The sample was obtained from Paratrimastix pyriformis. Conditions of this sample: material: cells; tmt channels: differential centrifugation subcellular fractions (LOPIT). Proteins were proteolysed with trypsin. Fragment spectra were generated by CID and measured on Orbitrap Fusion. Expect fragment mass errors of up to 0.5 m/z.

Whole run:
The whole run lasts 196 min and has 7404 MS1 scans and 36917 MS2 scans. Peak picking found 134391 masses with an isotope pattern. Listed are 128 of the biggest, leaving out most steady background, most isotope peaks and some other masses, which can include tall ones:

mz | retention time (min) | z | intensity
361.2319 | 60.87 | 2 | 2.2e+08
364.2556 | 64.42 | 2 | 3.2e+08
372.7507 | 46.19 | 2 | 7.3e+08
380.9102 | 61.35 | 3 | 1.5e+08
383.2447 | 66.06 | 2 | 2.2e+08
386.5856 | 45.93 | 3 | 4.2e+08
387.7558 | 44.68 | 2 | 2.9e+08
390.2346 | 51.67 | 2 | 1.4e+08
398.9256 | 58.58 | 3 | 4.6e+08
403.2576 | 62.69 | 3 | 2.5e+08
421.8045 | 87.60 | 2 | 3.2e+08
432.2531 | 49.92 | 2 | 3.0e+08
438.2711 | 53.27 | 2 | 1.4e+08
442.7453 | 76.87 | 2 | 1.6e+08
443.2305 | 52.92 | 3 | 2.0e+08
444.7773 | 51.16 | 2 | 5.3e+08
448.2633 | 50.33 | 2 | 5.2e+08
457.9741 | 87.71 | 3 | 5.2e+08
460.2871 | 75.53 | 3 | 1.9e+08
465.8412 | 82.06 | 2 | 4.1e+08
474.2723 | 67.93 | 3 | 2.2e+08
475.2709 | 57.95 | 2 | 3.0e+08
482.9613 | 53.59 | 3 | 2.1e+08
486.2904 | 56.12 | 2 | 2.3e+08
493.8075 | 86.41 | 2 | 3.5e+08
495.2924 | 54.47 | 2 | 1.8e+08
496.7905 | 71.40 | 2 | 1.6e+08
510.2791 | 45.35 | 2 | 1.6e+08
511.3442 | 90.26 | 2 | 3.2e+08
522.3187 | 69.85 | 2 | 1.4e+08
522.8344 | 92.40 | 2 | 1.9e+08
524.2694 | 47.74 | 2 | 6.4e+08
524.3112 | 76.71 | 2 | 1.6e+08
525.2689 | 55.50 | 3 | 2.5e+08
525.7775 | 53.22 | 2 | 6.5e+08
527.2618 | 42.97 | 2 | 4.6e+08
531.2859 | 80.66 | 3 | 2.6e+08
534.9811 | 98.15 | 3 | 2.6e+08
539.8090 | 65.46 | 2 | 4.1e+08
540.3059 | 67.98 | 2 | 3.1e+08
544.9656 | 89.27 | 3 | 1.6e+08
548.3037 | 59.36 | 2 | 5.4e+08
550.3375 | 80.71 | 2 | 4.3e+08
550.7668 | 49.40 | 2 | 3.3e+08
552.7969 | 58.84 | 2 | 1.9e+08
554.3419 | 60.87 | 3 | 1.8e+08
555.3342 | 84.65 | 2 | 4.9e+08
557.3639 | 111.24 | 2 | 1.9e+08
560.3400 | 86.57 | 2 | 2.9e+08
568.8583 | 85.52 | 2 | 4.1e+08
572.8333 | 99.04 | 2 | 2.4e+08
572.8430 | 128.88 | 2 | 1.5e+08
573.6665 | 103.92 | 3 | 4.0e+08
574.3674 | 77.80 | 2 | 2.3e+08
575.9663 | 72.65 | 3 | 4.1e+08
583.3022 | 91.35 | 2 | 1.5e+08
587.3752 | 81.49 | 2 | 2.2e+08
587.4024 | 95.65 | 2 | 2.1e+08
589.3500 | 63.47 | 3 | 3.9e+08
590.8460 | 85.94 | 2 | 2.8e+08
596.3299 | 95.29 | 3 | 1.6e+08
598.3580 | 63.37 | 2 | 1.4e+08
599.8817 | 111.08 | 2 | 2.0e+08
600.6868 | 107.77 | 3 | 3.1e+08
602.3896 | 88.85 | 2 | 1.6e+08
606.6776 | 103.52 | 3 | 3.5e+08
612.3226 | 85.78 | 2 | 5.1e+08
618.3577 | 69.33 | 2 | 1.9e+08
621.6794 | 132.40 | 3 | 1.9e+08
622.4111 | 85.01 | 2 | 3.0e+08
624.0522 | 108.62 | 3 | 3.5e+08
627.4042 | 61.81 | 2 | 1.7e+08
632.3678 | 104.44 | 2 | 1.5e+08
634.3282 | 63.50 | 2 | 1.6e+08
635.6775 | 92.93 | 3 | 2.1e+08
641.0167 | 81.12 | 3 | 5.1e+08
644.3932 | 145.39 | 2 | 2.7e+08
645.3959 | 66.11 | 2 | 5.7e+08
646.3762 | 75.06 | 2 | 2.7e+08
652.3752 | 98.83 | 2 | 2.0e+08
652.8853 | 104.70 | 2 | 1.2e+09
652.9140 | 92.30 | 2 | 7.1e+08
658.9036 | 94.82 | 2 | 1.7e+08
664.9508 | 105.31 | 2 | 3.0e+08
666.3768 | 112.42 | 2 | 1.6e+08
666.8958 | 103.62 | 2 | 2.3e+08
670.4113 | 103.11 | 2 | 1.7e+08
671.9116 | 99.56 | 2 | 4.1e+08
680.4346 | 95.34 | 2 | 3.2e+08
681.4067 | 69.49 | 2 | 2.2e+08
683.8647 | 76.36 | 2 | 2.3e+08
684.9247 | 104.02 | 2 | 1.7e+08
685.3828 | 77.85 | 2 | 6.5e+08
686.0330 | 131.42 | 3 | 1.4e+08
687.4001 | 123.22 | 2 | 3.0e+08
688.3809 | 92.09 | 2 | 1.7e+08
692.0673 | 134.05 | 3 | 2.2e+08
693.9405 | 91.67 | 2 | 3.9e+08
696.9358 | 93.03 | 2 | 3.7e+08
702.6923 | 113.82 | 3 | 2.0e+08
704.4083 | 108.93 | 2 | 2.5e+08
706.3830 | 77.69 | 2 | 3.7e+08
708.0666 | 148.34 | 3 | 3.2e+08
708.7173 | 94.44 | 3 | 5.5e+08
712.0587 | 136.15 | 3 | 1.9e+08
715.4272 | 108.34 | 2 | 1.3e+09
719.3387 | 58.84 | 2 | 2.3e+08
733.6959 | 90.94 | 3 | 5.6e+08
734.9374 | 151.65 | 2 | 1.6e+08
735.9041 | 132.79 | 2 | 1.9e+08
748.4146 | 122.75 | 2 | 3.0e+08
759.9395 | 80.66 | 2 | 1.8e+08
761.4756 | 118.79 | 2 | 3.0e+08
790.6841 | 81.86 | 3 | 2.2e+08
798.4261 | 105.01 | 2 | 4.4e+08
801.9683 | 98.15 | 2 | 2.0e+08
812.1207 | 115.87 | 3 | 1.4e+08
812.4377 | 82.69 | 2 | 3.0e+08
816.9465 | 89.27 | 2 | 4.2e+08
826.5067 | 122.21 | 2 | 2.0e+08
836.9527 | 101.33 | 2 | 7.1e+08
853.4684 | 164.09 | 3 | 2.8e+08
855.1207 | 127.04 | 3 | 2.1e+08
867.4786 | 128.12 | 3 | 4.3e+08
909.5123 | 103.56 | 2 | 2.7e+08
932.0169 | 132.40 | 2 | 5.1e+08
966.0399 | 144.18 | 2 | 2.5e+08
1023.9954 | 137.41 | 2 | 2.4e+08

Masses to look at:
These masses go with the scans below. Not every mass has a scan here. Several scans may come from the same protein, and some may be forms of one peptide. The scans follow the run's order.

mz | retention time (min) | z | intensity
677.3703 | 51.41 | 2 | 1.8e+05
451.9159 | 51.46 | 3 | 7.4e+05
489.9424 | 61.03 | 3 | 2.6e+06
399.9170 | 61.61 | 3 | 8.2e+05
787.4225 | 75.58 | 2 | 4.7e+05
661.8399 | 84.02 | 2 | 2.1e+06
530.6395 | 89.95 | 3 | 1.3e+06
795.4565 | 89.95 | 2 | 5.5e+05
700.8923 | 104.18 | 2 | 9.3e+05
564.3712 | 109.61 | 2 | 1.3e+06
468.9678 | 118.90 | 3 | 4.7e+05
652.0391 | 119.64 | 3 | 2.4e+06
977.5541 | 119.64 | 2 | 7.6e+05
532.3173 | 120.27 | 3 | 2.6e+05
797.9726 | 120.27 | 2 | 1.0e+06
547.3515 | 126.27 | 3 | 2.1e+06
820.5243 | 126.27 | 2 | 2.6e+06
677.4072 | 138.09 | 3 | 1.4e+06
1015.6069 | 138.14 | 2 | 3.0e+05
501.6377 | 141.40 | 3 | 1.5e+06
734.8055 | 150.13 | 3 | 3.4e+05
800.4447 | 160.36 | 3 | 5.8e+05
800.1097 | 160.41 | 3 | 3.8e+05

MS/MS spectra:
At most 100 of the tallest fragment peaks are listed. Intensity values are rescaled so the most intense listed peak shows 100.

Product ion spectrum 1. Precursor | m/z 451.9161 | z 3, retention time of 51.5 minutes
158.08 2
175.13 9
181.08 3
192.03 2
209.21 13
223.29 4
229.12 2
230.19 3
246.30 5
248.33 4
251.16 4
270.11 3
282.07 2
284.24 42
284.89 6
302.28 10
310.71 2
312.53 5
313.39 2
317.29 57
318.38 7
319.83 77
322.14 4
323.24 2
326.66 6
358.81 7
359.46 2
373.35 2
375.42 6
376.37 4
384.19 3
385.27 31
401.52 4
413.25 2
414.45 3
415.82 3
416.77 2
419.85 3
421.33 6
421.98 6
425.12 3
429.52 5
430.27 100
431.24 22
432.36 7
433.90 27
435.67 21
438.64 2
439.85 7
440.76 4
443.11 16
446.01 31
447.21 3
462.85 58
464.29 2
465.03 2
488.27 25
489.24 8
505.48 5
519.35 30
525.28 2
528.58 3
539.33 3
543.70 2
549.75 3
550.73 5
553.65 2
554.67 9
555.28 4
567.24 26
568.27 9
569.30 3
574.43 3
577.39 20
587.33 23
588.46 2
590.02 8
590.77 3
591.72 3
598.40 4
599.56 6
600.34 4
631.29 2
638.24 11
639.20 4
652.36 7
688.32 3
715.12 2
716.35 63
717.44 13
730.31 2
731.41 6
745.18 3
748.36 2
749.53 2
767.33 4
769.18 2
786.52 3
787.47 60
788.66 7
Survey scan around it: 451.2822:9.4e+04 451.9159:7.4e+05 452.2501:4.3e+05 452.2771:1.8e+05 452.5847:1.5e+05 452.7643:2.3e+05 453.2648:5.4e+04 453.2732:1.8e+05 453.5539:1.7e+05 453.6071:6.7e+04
Labelled peaks: 175.13 is y1; 284.24 is y5^2+; 317.29 is y3; 319.83 is y6^2+; 385.27 is b5-H2O^2+; 430.27 is y4; 431.24 is y4 iso1; 433.90 is y8^2+; 446.01 is prec-H2O^3+; 462.85 is b6^2+; 488.27 is b2; 489.24 is b2 iso1; 519.35 is b7^2+; 554.67 is b8^2+; 567.24 is y5; 568.27 is y5 iso1; 587.33 is b3; 588.46 is b3 iso1; 638.24 is y6; 639.20 is y6 iso1; 716.35 is b4; 717.44 is b4 iso1; 767.33 is y7; 787.47 is b5; 788.66 is b5 iso1
Matches:
1) [TMT6plex]-EEVEAHLAAR, probability 99%
From: Telomere length regulation protein conserved domain-containing protein (PAPYR_6930, A0ABQ8UE57)

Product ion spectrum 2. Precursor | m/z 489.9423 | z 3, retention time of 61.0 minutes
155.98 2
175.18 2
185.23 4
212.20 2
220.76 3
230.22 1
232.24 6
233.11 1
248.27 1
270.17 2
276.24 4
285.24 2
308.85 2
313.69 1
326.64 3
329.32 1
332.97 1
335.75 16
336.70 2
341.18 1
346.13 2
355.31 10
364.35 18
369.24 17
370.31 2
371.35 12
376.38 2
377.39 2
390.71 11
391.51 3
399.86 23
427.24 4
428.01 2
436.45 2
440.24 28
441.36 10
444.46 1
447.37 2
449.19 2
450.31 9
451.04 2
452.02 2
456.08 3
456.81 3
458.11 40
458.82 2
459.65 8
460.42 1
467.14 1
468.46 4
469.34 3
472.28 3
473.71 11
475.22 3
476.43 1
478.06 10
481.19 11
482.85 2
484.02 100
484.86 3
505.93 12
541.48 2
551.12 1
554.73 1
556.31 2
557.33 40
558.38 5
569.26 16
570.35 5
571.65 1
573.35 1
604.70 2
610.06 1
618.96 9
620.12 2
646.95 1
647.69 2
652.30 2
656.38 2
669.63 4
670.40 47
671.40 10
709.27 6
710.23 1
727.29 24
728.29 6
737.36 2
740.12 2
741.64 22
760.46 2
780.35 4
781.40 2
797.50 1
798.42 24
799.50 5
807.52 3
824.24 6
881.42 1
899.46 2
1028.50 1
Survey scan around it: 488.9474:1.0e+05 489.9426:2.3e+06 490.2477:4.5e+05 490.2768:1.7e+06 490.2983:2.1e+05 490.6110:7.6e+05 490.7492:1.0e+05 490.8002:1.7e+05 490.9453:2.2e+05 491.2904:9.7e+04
Labelled peaks: 185.23 is y3^2+; 232.24 is y2; 285.24 is y5^2+; 335.75 is y6^2+; 355.31 is y7-H2O^2+; 364.35 is y7^2+; 369.24 is y3; 370.31 is y3 iso1; 371.35 is b5^2+; 390.71 is b6-H2O^2+ or y8-H2O^2+; 399.86 is y8^2+ or b6^2+; 440.24 is y4; 441.36 is y4 iso1; 450.31 is b7^2+; 458.11 is b2; 484.02 is prec-H2O^3+; 505.93 is y10^2+ or b8-H2O^2+; 557.33 is b3; 558.38 is b3 iso1; 569.26 is y5; 618.96 is b10^2+; 670.40 is b4 or y6; 709.27 is y7-H2O; 710.23 is y7-H2O iso1; 727.29 is y7; 728.29 is y7 iso1; 798.42 is b6 or y8; 899.46 is b7
Matches:
1) [TMT6plex]-VEVLAGTEAHGR, probability 99%
From: Mannose-1-phosphate guanylyltransferase (PAPYR_3504, A0ABQ8URW0)

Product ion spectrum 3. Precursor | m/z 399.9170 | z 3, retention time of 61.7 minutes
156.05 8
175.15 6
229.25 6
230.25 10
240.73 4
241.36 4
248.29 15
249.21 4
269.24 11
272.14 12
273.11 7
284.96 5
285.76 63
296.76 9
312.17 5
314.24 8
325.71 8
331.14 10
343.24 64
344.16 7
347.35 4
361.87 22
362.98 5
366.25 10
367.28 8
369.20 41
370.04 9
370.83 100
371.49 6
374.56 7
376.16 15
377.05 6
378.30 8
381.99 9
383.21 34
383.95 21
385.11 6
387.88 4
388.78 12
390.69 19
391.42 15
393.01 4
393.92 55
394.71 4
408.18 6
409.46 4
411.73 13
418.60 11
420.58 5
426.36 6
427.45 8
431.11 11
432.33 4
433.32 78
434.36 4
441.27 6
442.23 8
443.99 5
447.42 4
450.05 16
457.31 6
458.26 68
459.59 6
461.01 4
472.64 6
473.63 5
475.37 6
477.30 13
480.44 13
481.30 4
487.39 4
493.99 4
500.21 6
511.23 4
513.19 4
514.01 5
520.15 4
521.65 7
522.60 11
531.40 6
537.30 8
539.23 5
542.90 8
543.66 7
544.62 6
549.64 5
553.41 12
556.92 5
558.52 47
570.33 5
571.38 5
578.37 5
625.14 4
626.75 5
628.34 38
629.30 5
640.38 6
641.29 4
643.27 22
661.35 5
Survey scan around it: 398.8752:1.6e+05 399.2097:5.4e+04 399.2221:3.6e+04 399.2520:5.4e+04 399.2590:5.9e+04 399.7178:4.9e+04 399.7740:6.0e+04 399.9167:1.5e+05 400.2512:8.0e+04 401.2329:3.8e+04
Labelled peaks: 285.76 is y3^2+ or y6^3+; 314.24 is y4^2+; 343.24 is b1; 370.83 is y5^2+; 376.16 is y1; 383.21 is b5^2+; 393.92 is prec-H2O^3+; 411.73 is b6^2+; 433.32 is y2; 434.36 is y2 iso1; 458.26 is b2; 570.33 is y3; 571.38 is b3; 628.34 is b4; 629.30 is b4 iso1
Matches:
1) [TMT6plex]-IDLGHGK[TMT6plex], probability 98%
From: Uncharacterized protein (PAPYR_823, A0ABQ8UWH5)

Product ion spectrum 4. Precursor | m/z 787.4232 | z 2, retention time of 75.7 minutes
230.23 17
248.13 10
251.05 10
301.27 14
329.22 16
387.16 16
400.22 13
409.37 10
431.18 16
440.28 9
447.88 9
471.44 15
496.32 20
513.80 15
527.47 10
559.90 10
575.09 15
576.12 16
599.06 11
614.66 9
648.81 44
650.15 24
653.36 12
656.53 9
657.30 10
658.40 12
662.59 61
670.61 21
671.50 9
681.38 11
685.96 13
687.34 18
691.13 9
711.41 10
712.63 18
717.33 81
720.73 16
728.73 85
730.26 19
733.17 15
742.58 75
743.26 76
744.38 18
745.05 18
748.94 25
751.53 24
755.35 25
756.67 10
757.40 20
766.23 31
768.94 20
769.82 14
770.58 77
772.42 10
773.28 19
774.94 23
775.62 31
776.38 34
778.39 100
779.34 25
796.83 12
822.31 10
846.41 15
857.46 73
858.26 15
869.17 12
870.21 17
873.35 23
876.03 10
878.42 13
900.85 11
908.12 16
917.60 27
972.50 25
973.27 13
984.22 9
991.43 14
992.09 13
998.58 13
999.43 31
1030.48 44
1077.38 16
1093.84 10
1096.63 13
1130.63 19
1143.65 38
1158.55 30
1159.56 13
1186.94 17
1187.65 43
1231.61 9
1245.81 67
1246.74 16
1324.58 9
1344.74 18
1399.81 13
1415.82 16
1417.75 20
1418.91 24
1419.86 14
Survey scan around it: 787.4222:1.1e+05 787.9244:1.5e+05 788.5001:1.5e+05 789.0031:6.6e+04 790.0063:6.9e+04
Labelled peaks: 301.27 is a1; 329.22 is b1; 431.18 is y3; 657.30 is y5; 711.41 is y6-NH3; 717.33 is b5; 778.39 is prec-H2O^2+; 846.41 is b6; 857.46 is y7; 972.50 is y8; 1030.48 is b8; 1143.65 is b9; 1158.55 is y10; 1159.56 is y10 iso1; 1399.81 is b11
Matches:
1) [TMT6plex]-VSGEDEALIQQR, probability 99%
From: Uncharacterized protein (PAPYR_2277, A0ABQ8UQ15)

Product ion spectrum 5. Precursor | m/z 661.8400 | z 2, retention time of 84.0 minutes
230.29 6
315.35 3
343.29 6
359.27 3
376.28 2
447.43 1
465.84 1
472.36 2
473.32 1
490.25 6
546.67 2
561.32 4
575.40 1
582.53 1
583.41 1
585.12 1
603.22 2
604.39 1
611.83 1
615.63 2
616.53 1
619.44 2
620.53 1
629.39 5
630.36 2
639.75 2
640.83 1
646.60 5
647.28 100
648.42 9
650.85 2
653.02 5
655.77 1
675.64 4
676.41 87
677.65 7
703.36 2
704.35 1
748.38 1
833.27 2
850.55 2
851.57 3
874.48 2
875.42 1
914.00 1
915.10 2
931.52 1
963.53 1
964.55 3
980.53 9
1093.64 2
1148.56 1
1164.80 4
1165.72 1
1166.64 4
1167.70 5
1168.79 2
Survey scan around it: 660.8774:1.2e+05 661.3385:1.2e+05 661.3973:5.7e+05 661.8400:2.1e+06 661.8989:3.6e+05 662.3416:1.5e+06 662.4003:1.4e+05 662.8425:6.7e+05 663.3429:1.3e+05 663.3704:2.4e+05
Labelled peaks: 343.29 is b1; 472.36 is b2-H2O; 490.25 is b2; 561.32 is b3; 629.39 is y6-H2O; 647.28 is y6; 653.02 is prec-H2O^2+; 676.41 is b4; 833.27 is y8; 980.53 is y9
Matches:
1) [TMT6plex]-IFADPTGC[Carbamidomethyl]GR, probability 99%
From: Mannose-1-phosphate guanylyltransferase (PAPYR_3504, A0ABQ8URW0)

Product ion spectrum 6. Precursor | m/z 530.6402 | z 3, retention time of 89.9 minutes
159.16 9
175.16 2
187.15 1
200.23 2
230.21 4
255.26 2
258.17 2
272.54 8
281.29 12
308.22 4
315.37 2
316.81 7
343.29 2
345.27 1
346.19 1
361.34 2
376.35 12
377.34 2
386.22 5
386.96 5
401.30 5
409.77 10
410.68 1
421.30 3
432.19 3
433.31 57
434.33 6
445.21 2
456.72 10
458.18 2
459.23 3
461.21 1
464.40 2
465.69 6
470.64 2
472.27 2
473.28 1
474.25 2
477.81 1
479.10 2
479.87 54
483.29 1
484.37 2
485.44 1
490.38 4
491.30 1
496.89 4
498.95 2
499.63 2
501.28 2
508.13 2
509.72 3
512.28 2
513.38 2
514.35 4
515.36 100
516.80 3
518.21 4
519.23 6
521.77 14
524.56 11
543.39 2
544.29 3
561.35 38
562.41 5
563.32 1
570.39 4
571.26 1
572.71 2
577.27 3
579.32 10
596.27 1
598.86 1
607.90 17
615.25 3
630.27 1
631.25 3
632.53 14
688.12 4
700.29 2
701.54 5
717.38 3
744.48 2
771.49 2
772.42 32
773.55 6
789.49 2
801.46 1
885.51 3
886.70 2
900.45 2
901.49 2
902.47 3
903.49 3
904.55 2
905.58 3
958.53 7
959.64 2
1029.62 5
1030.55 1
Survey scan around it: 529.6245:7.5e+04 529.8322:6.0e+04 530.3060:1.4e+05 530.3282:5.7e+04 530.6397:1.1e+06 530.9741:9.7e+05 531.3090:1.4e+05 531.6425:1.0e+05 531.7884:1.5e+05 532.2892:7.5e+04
Labelled peaks: 159.16 is Imm-W; 281.29 is y3^2+; 376.35 is y1; 377.34 is y1 iso1; 409.77 is y5^2+; 433.31 is y2; 434.33 is y2 iso1; 479.87 is b7^2+; 515.36 is b8^2+; 543.39 is y3-H2O; 561.35 is y3; 562.41 is y3 iso1; 579.32 is b9^2+; 607.90 is b10^2+; 632.53 is y4; 701.54 is b5; 772.42 is b6; 773.55 is b6 iso1; 958.53 is b7; 959.64 is b7 iso1; 1029.62 is b8; 1030.55 is b8 iso1
Matches:
1) [TMT6plex]-VEATAAWAQGK[TMT6plex], probability 99%
From: Telomere length regulation protein conserved domain-containing protein (PAPYR_6930, A0ABQ8UE57)

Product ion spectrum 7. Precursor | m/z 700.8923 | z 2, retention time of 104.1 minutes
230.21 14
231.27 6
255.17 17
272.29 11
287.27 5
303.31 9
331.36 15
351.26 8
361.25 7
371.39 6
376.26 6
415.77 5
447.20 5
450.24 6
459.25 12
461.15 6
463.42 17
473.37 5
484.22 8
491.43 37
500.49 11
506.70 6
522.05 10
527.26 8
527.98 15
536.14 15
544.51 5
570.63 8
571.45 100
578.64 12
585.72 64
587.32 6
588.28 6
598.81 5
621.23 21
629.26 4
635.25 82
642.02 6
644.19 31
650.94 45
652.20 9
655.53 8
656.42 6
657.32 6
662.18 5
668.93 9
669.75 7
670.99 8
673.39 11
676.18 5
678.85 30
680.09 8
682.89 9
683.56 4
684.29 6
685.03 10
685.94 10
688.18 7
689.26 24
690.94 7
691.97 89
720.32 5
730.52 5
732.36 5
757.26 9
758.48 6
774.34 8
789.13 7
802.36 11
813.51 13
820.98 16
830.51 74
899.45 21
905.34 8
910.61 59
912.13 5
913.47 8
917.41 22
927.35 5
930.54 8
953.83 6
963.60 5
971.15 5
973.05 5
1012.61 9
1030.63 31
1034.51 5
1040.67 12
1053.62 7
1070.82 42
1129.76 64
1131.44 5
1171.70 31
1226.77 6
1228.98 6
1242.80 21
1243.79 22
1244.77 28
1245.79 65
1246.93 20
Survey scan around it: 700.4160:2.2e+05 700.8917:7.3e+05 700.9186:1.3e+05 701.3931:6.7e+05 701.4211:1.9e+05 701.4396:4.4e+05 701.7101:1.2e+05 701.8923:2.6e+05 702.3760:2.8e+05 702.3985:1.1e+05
Labelled peaks: 255.17 is y2-NH3; 272.29 is y2; 303.31 is a1; 331.36 is b1; 371.39 is y3; 463.42 is a2; 473.37 is b2-H2O; 491.43 is b2; 536.14 is y9^2+; 571.45 is y5; 673.39 is a4; 691.97 is prec-H2O^2+; 813.51 is y7; 830.51 is b5; 899.45 is b6-H2O; 910.61 is y8; 917.41 is b6; 1012.61 is b7-H2O; 1030.63 is b7; 1053.62 is y9-NH3; 1070.82 is y9; 1129.76 is b8; 1226.77 is b9
Matches:
1) [TMT6plex]-TC[Carbamidomethyl]PLESLVPR, probability 99%
From: Telomere length regulation protein conserved domain-containing protein (PAPYR_6930, A0ABQ8UE57)

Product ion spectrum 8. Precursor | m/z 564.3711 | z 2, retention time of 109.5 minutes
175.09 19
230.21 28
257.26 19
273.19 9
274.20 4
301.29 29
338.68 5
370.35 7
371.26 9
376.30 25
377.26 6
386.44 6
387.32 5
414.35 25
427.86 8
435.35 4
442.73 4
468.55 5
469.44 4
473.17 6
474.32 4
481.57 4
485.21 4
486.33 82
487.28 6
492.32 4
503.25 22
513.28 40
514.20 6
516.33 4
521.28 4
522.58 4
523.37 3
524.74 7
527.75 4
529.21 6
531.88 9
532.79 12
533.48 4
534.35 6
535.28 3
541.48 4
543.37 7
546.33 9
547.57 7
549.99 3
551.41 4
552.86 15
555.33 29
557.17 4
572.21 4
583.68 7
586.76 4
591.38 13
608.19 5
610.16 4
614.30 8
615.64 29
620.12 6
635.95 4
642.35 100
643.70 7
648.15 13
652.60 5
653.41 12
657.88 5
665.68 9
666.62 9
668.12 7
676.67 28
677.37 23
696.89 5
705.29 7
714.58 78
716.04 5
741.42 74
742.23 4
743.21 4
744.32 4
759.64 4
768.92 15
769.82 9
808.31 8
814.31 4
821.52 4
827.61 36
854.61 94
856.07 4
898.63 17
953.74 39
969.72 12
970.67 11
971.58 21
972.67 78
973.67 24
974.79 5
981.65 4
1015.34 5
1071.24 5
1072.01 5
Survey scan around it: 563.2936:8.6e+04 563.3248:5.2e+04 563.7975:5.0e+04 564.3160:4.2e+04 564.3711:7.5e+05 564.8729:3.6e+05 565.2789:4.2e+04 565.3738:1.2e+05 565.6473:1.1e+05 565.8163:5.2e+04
Labelled peaks: 175.09 is y1; 257.26 is y2-NH3; 273.19 is a1; 301.29 is b1; 370.35 is y3-NH3; 386.44 is a2; 414.35 is b2; 486.33 is y4; 487.28 is y4 iso1; 513.28 is b3; 514.20 is b3 iso1; 555.33 is prec-H2O^2+; 615.64 is y5; 642.35 is b4; 714.58 is y6; 741.42 is b5; 742.23 is b5 iso1; 827.61 is y7; 854.61 is b6; 953.74 is b7
Matches:
1) [TMT6plex]-ALVEVLVR, probability 99%
From: Telomere length regulation protein conserved domain-containing protein (PAPYR_6930, A0ABQ8UE57)

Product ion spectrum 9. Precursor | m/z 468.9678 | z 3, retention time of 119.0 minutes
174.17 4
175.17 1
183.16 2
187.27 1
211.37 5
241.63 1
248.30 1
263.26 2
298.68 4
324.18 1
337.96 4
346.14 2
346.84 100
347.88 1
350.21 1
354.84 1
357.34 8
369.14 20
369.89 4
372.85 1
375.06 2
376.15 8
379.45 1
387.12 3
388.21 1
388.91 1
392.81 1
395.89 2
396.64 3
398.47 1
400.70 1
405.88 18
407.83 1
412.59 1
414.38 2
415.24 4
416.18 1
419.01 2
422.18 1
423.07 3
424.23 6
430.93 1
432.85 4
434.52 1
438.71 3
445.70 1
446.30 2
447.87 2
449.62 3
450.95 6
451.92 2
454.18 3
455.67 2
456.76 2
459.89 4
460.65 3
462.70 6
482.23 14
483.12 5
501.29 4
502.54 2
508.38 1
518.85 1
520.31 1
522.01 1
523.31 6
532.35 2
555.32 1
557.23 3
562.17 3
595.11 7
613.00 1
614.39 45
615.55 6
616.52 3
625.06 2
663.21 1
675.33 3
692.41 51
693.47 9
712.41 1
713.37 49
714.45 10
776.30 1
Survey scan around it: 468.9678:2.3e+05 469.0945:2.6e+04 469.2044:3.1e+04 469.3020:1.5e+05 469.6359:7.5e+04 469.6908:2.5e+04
Labelled peaks: 346.84 is y6^2+; 357.34 is b5^2+; 369.14 is y3; 405.88 is b6^2+; 482.23 is y4; 483.12 is y4 iso1; 501.29 is b3; 614.39 is b4; 615.55 is b4 iso1; 692.41 is y6; 693.47 is y6 iso1; 713.37 is b5; 714.45 is b5 iso1
Matches:
1) [TMT6plex]-LASLVPLLGHR, probability 99%
From: Telomere length regulation protein conserved domain-containing protein (PAPYR_6930, A0ABQ8UE57)

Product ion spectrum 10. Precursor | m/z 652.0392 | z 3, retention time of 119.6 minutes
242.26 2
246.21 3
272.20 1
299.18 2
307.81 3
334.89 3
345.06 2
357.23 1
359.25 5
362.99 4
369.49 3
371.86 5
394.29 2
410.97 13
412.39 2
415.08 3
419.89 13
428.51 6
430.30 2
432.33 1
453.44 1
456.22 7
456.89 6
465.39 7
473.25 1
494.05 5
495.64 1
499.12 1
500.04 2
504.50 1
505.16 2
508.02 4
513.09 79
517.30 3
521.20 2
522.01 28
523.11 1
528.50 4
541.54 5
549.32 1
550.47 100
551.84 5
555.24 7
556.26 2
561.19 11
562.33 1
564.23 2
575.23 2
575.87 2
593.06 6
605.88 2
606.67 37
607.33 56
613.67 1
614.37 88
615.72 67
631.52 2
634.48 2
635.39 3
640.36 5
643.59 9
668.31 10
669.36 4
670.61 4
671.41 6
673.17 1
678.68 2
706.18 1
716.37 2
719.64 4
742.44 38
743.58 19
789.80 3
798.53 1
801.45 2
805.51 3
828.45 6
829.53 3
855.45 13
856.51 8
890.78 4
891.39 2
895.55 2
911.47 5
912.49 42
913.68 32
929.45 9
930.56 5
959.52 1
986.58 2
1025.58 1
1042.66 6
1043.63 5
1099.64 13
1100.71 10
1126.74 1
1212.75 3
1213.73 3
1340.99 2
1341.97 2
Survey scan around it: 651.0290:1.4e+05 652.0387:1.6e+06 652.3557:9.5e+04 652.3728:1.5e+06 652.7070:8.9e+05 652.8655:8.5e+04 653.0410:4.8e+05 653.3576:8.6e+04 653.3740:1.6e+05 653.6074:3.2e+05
Labelled peaks: 246.21 is y2; 456.22 is b2; 456.89 is y9^2+; 513.09 is y10^2+; 517.30 is y5; 522.01 is b7^2+; 550.47 is b8^2+; 607.33 is b9^2+; 614.37 is y6; 640.36 is a4; 643.59 is y12^2+; 668.31 is b4; 669.36 is b4 iso1; 742.44 is y7; 743.58 is y7 iso1; 828.45 is b5; 829.53 is b5 iso1; 855.45 is y8; 856.51 is y8 iso1; 911.47 is b6-H2O; 912.49 is y9; 929.45 is b6; 930.56 is b6 iso1; 1025.58 is y10; 1042.66 is b7; 1043.63 is b7 iso1; 1099.64 is b8; 1100.71 is b8 iso1; 1212.75 is b9; 1213.73 is b9 iso1
Matches:
1) [TMT6plex]-EPVIC[Carbamidomethyl]TIGIQPSALAR, probability 99%
From: Mannose-1-phosphate guanylyltransferase (PAPYR_3504, A0ABQ8URW0)

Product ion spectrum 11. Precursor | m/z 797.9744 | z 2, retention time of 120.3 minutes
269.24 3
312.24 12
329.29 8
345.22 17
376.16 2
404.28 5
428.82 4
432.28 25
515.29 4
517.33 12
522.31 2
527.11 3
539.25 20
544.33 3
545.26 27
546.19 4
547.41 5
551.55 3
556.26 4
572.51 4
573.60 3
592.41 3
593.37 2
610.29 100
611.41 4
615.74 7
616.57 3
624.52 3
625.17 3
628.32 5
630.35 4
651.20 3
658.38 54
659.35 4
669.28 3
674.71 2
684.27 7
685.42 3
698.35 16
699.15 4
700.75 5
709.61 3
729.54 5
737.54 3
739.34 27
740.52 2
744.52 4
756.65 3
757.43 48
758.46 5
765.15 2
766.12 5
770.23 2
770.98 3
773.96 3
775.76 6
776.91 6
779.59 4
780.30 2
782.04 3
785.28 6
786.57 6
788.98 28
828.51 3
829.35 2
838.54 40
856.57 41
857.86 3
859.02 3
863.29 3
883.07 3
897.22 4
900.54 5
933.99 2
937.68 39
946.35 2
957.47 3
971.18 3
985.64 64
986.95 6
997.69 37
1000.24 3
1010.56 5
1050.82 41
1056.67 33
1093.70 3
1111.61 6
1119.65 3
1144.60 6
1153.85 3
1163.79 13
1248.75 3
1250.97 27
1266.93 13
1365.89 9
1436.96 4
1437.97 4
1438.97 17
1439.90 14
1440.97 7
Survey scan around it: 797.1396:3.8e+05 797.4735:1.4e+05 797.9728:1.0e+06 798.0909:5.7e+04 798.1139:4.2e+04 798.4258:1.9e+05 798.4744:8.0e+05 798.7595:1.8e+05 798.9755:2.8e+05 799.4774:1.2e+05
Labelled peaks: 312.24 is y3-NH3; 329.29 is y3; 345.22 is b1; 404.28 is a2; 432.28 is b2; 517.33 is a3; 522.31 is y5-NH3; 539.25 is y5; 545.26 is b3; 546.19 is b3 iso1; 610.29 is y6; 611.41 is y6 iso1; 630.35 is a4; 658.38 is b4; 659.35 is b4 iso1; 729.54 is a5; 739.34 is y7; 740.52 is y7 iso1; 757.43 is b5; 758.46 is b5 iso1; 788.98 is prec-H2O^2+; 838.54 is y8; 856.57 is b6; 937.68 is y9; 985.64 is b7; 1050.82 is y10; 1056.67 is b8; 1153.85 is b9; 1163.79 is y11; 1248.75 is b10-H2O; 1250.97 is y12; 1266.93 is b10
Matches:
1) [TMT6plex]-DSILVVEAPLPGR, probability 99%
From: Mannose-1-phosphate guanylyltransferase (PAPYR_3504, A0ABQ8URW0)

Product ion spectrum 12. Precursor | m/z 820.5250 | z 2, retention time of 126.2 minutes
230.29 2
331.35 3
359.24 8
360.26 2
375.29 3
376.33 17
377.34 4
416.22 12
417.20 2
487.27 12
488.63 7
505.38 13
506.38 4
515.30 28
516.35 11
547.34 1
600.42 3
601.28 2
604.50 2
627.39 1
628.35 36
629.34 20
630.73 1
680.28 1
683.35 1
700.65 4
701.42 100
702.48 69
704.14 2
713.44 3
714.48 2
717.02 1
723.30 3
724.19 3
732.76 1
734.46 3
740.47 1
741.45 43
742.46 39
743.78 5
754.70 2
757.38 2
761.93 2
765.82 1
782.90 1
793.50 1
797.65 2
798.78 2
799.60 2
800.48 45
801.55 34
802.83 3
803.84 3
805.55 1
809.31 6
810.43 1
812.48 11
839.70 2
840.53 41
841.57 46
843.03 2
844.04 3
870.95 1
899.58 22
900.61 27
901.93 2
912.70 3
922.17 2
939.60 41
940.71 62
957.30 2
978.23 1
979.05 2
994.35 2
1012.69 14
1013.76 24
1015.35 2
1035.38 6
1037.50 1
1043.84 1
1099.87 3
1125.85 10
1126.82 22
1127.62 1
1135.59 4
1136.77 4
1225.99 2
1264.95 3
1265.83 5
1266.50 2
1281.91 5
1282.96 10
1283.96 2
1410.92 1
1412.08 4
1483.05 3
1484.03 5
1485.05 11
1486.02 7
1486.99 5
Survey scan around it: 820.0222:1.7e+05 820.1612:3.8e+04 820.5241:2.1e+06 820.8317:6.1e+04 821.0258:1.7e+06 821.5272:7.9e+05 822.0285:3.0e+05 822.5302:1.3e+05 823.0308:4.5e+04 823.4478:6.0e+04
Labelled peaks: 331.35 is a1; 359.24 is b1; 360.26 is b1 iso1; 376.33 is y1; 377.34 is y1 iso1; 416.22 is b2; 417.20 is b2 iso1; 487.27 is a3 or y2-H2O; 505.38 is y2; 506.38 is y2 iso1; 515.30 is b3; 516.35 is b3 iso1; 600.42 is a4; 628.35 is b4; 701.42 is y4; 713.44 is a5; 741.45 is b5; 800.48 is y5; 840.53 is b6; 899.58 is y6; 939.60 is b7; 1012.69 is y7; 1125.85 is y8; 1135.59 is b9; 1136.77 is b9 iso1; 1281.91 is y10
Matches:
1) [TMT6plex]-EGVLLVVPVEK[TMT6plex], probability 99%
From: Mannose-1-phosphate guanylyltransferase (PAPYR_3504, A0ABQ8URW0)

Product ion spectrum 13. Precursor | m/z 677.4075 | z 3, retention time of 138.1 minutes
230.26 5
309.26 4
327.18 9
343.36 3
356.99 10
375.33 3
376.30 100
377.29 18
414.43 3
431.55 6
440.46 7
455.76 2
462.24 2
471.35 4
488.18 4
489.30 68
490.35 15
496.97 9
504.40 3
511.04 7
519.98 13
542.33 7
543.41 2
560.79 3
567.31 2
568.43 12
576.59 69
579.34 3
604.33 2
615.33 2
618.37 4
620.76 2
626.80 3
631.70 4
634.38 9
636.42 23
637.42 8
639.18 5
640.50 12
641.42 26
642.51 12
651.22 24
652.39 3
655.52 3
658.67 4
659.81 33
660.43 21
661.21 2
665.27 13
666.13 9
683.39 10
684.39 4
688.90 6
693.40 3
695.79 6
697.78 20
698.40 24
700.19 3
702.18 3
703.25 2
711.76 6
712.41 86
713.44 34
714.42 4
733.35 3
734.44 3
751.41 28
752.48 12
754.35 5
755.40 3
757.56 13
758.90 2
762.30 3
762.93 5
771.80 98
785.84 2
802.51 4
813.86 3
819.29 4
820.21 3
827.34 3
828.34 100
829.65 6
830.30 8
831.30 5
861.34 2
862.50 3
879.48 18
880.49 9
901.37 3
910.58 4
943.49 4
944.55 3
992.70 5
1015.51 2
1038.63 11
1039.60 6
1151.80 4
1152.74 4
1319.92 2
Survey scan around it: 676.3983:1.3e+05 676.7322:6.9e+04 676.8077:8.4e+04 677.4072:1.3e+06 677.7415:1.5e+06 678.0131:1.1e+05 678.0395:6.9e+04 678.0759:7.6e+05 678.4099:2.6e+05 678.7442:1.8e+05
Labelled peaks: 343.36 is b1; 376.30 is y1; 377.29 is y1 iso1; 455.76 is b7^2+; 471.35 is y2-H2O; 489.30 is y2; 490.35 is y2 iso1; 496.97 is y6^2+; 519.98 is b8^2+; 542.33 is b3; 543.41 is b3 iso1; 560.79 is y7^2+; 576.59 is b9^2+; 618.37 is y3-H2O; 636.42 is y3; 637.42 is y3 iso1; 640.50 is b10^2+; 641.42 is b4; 642.51 is b4 iso1; 659.81 is y9^2+; 697.78 is b11^2+; 712.41 is b5; 713.44 is b5 iso1; 734.44 is y4-NH3; 751.41 is y4; 752.48 is y4 iso1; 771.80 is b12^2+; 828.34 is b13^2+; 862.50 is y5-NH3; 879.48 is y5; 880.49 is y5 iso1; 910.58 is b7; 992.70 is y6; 1038.63 is b8; 1039.60 is b8 iso1; 1151.80 is b9
Matches:
1) [TMT6plex]-IAQVAPTQLQDFLK[TMT6plex], probability 99%
From: Telomere length regulation protein conserved domain-containing protein (PAPYR_6930, A0ABQ8UE57)

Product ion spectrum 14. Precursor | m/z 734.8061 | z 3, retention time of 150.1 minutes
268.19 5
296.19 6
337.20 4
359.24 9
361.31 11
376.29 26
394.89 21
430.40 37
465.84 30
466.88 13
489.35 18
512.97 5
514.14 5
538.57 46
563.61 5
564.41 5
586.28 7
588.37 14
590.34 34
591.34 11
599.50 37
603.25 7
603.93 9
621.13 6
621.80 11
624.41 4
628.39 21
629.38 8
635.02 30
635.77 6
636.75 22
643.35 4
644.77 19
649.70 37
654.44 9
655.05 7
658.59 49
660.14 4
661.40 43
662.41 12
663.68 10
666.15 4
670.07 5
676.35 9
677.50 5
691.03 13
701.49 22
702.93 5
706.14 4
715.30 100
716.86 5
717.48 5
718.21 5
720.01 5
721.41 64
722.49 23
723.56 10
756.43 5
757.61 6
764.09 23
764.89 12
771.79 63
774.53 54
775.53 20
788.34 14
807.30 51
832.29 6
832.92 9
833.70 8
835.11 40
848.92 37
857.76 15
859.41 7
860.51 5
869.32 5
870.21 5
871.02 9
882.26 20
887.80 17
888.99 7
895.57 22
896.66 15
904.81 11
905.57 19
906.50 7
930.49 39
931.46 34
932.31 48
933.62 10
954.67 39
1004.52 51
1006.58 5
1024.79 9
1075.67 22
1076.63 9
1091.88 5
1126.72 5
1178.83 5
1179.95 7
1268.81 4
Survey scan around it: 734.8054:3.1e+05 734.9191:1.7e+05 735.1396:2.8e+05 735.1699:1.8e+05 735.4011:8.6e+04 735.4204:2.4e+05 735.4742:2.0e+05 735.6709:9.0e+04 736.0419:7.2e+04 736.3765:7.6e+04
Labelled peaks: 359.24 is y1-NH3; 376.29 is y1; 489.35 is y2; 512.97 is y7^2+; 590.34 is y3; 591.34 is y3 iso1; 628.39 is b4; 629.38 is b4 iso1; 643.35 is y4-H2O; 654.44 is y10^2+; 658.59 is b11^2+; 661.40 is y4; 662.41 is y4 iso1; 715.30 is b12^2+; 756.43 is y5-H2O; 771.79 is b13^2+; 774.53 is y5; 775.53 is y5 iso1; 788.34 is y13^2+; 807.30 is b14^2+; 857.76 is b15^2+; 887.80 is y6; 888.99 is y6 iso1; 895.57 is b7; 896.66 is b7 iso1; 930.49 is y16^2+; 1006.58 is y7-H2O; 1024.79 is y7; 1091.88 is b9; 1178.83 is b10
Matches:
1) [TMT6plex]-LTAIPGLPVSHLLATLK[TMT6plex], probability 99%
From: Telomere length regulation protein conserved domain-containing protein (PAPYR_6930, A0ABQ8UE57)

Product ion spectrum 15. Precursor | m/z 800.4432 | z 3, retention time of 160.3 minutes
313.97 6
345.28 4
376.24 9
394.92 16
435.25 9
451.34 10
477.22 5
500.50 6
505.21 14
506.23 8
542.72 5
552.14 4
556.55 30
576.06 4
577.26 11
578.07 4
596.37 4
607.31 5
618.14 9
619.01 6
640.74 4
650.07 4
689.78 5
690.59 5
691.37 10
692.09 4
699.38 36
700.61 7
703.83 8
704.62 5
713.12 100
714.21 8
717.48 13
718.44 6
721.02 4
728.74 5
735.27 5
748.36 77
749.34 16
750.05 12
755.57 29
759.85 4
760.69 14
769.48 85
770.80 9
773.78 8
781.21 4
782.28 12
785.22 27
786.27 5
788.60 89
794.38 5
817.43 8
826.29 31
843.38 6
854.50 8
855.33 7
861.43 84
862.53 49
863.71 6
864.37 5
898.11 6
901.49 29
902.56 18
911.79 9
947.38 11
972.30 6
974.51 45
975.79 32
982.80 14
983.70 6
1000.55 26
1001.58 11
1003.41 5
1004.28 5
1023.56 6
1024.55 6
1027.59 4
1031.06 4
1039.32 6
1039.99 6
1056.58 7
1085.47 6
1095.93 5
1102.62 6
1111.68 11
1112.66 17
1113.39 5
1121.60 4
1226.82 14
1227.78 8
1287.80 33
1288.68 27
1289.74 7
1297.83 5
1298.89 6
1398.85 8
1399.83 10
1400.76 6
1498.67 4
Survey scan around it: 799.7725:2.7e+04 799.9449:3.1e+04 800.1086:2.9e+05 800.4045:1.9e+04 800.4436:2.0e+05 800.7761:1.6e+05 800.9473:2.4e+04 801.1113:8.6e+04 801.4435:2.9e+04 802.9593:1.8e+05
Labelled peaks: 345.28 is b1; 394.92 is b5^2+; 435.25 is y3; 451.34 is b6^2+; 556.55 is y10^2+; 577.26 is y5; 578.07 is y5 iso1; 618.14 is b3; 691.37 is y6; 699.38 is b4-H2O or y13^2+; 713.12 is b11^2+; 717.48 is b4; 718.44 is b4 iso1; 748.36 is y7; 760.69 is b12-H2O^2+; 769.48 is b12^2+; 788.60 is b5; 826.29 is b13^2+; 854.50 is b14^2+; 861.43 is y8; 862.53 is y8 iso1; 901.49 is b6; 902.56 is b6 iso1; 911.79 is b15^2+; 947.38 is b16^2+; 974.51 is y9; 982.80 is b17^2+; 1000.55 is b7; 1001.58 is b7 iso1; 1027.59 is y19^2+; 1111.68 is y10; 1112.66 is b19^2+; 1226.82 is y11; 1227.78 is y11 iso1; 1287.80 is b10; 1288.68 is b10 iso1; 1297.83 is y12; 1398.85 is y13
Matches:
1) [TMT6plex]-DLC[Carbamidomethyl]VAIVTADHLIGNAALFR via the M+1 peak, probability 99%
From: Mannose-1-phosphate guanylyltransferase (PAPYR_3504, A0ABQ8URW0)

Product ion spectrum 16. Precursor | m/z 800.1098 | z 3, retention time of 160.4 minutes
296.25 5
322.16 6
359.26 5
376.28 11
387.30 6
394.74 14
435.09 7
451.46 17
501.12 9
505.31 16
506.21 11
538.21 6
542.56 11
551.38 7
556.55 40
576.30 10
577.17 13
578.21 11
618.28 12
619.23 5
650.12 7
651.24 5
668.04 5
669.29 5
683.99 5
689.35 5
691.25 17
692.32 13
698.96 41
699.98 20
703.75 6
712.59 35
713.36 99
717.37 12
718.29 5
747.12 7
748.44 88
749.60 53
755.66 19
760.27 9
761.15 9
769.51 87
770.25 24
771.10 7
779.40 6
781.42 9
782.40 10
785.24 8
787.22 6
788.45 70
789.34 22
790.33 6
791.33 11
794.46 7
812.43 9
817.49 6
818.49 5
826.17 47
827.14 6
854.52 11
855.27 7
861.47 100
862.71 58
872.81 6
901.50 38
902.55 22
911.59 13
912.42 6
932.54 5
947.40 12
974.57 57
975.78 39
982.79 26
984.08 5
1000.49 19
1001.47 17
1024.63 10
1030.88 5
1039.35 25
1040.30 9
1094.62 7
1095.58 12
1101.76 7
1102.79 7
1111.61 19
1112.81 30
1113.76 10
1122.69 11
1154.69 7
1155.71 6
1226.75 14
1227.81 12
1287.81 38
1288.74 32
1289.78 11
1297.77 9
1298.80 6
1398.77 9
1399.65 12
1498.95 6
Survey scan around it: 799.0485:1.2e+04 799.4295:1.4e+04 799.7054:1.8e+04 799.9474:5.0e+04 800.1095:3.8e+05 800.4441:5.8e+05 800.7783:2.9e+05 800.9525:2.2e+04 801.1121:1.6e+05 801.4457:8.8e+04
Labelled peaks: 322.16 is y2; 394.74 is b5^2+; 556.55 is y10^2+; 618.28 is b3; 619.23 is b3 iso1; 689.35 is a4; 713.36 is b11^2+; 717.37 is b4; 718.29 is b4 iso1; 748.44 is y7; 769.51 is b12^2+; 788.45 is b5; 789.34 is b5 iso1; 826.17 is b13^2+; 854.52 is b14^2+; 861.47 is y8; 901.50 is b6; 902.55 is b6 iso1; 911.59 is b15^2+; 947.40 is b16^2+; 974.57 is y9; 982.79 is b17^2+; 1000.49 is b7; 1039.35 is b18^2+; 1094.62 is y10-NH3; 1101.76 is b8; 1111.61 is y10; 1112.81 is b19^2+; 1154.69 is b9-H2O; 1226.75 is y11; 1227.81 is y11 iso1; 1287.81 is b10; 1288.74 is b10 iso1; 1297.77 is y12; 1298.80 is y12 iso1; 1398.77 is y13
Matches:
1) [TMT6plex]-DLC[Carbamidomethyl]VAIVTADHLIGNAALFR, probability 99%
From: Mannose-1-phosphate guanylyltransferase (PAPYR_3504, A0ABQ8URW0)

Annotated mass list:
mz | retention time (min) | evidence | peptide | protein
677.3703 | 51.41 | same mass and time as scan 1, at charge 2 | [TMT6plex]-EEVEAHLAAR | Telomere length regulation protein conserved domain-containing protein (A0ABQ8UE57)
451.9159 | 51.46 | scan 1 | [TMT6plex]-EEVEAHLAAR | Telomere length regulation protein conserved domain-containing protein (A0ABQ8UE57)
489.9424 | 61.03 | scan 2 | [TMT6plex]-VEVLAGTEAHGR | Mannose-1-phosphate guanylyltransferase (A0ABQ8URW0)
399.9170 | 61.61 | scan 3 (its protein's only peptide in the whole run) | [TMT6plex]-IDLGHGK[TMT6plex] | Uncharacterized protein (A0ABQ8UWH5) (rests on one peptide)
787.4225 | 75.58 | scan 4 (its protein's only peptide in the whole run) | [TMT6plex]-VSGEDEALIQQR | Uncharacterized protein (A0ABQ8UQ15) (rests on one peptide)
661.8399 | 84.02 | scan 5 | [TMT6plex]-IFADPTGC[Carbamidomethyl]GR | Mannose-1-phosphate guanylyltransferase (A0ABQ8URW0)
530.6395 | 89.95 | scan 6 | [TMT6plex]-VEATAAWAQGK[TMT6plex] | Telomere length regulation protein conserved domain-containing protein (A0ABQ8UE57)
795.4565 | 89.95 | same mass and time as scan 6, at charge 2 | [TMT6plex]-VEATAAWAQGK[TMT6plex] | Telomere length regulation protein conserved domain-containing protein (A0ABQ8UE57)
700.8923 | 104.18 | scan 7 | [TMT6plex]-TC[Carbamidomethyl]PLESLVPR | Telomere length regulation protein conserved domain-containing protein (A0ABQ8UE57)
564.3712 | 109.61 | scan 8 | [TMT6plex]-ALVEVLVR | Telomere length regulation protein conserved domain-containing protein (A0ABQ8UE57)
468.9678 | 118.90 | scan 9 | [TMT6plex]-LASLVPLLGHR | Telomere length regulation protein conserved domain-containing protein (A0ABQ8UE57)
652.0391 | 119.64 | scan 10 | [TMT6plex]-EPVIC[Carbamidomethyl]TIGIQPSALAR | Mannose-1-phosphate guanylyltransferase (A0ABQ8URW0)
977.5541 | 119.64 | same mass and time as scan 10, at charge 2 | [TMT6plex]-EPVIC[Carbamidomethyl]TIGIQPSALAR | Mannose-1-phosphate guanylyltransferase (A0ABQ8URW0)
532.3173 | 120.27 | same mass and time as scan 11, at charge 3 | [TMT6plex]-DSILVVEAPLPGR | Mannose-1-phosphate guanylyltransferase (A0ABQ8URW0)
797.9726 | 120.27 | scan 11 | [TMT6plex]-DSILVVEAPLPGR | Mannose-1-phosphate guanylyltransferase (A0ABQ8URW0)
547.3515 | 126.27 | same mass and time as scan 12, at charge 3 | [TMT6plex]-EGVLLVVPVEK[TMT6plex] | Mannose-1-phosphate guanylyltransferase (A0ABQ8URW0)
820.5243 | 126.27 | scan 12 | [TMT6plex]-EGVLLVVPVEK[TMT6plex] | Mannose-1-phosphate guanylyltransferase (A0ABQ8URW0)
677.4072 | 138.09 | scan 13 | [TMT6plex]-IAQVAPTQLQDFLK[TMT6plex] | Telomere length regulation protein conserved domain-containing protein (A0ABQ8UE57)
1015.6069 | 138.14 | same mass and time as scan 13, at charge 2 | [TMT6plex]-IAQVAPTQLQDFLK[TMT6plex] | Telomere length regulation protein conserved domain-containing protein (A0ABQ8UE57)
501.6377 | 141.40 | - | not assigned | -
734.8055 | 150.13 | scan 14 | [TMT6plex]-LTAIPGLPVSHLLATLK[TMT6plex] | Telomere length regulation protein conserved domain-containing protein (A0ABQ8UE57)
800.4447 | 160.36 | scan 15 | [TMT6plex]-DLC[Carbamidomethyl]VAIVTADHLIGNAALFR via the M+1 peak | Mannose-1-phosphate guanylyltransferase (A0ABQ8URW0)
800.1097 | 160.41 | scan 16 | [TMT6plex]-DLC[Carbamidomethyl]VAIVTADHLIGNAALFR | Mannose-1-phosphate guanylyltransferase (A0ABQ8URW0)

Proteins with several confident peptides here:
- Scans 1, 6, 7, 8, 9, 13 and 14: 7 peptides of Telomere length regulation protein conserved domain-containing protein (PAPYR_6930, A0ABQ8UE57). These scans cover residues 166-179, 427-436, 622-638, 1049-1058, 1223-1233, 1691-1698 and 1931-1941 of its 2213 residues.
- Scans 2, 5, 10, 11, 12, 15 and 16: 6 peptides of Mannose-1-phosphate guanylyltransferase (PAPYR_3504, A0ABQ8URW0). These scans cover residues 25-34, 132-151, 164-179, 368-380, 400-410 and 443-454 of its 482 residues.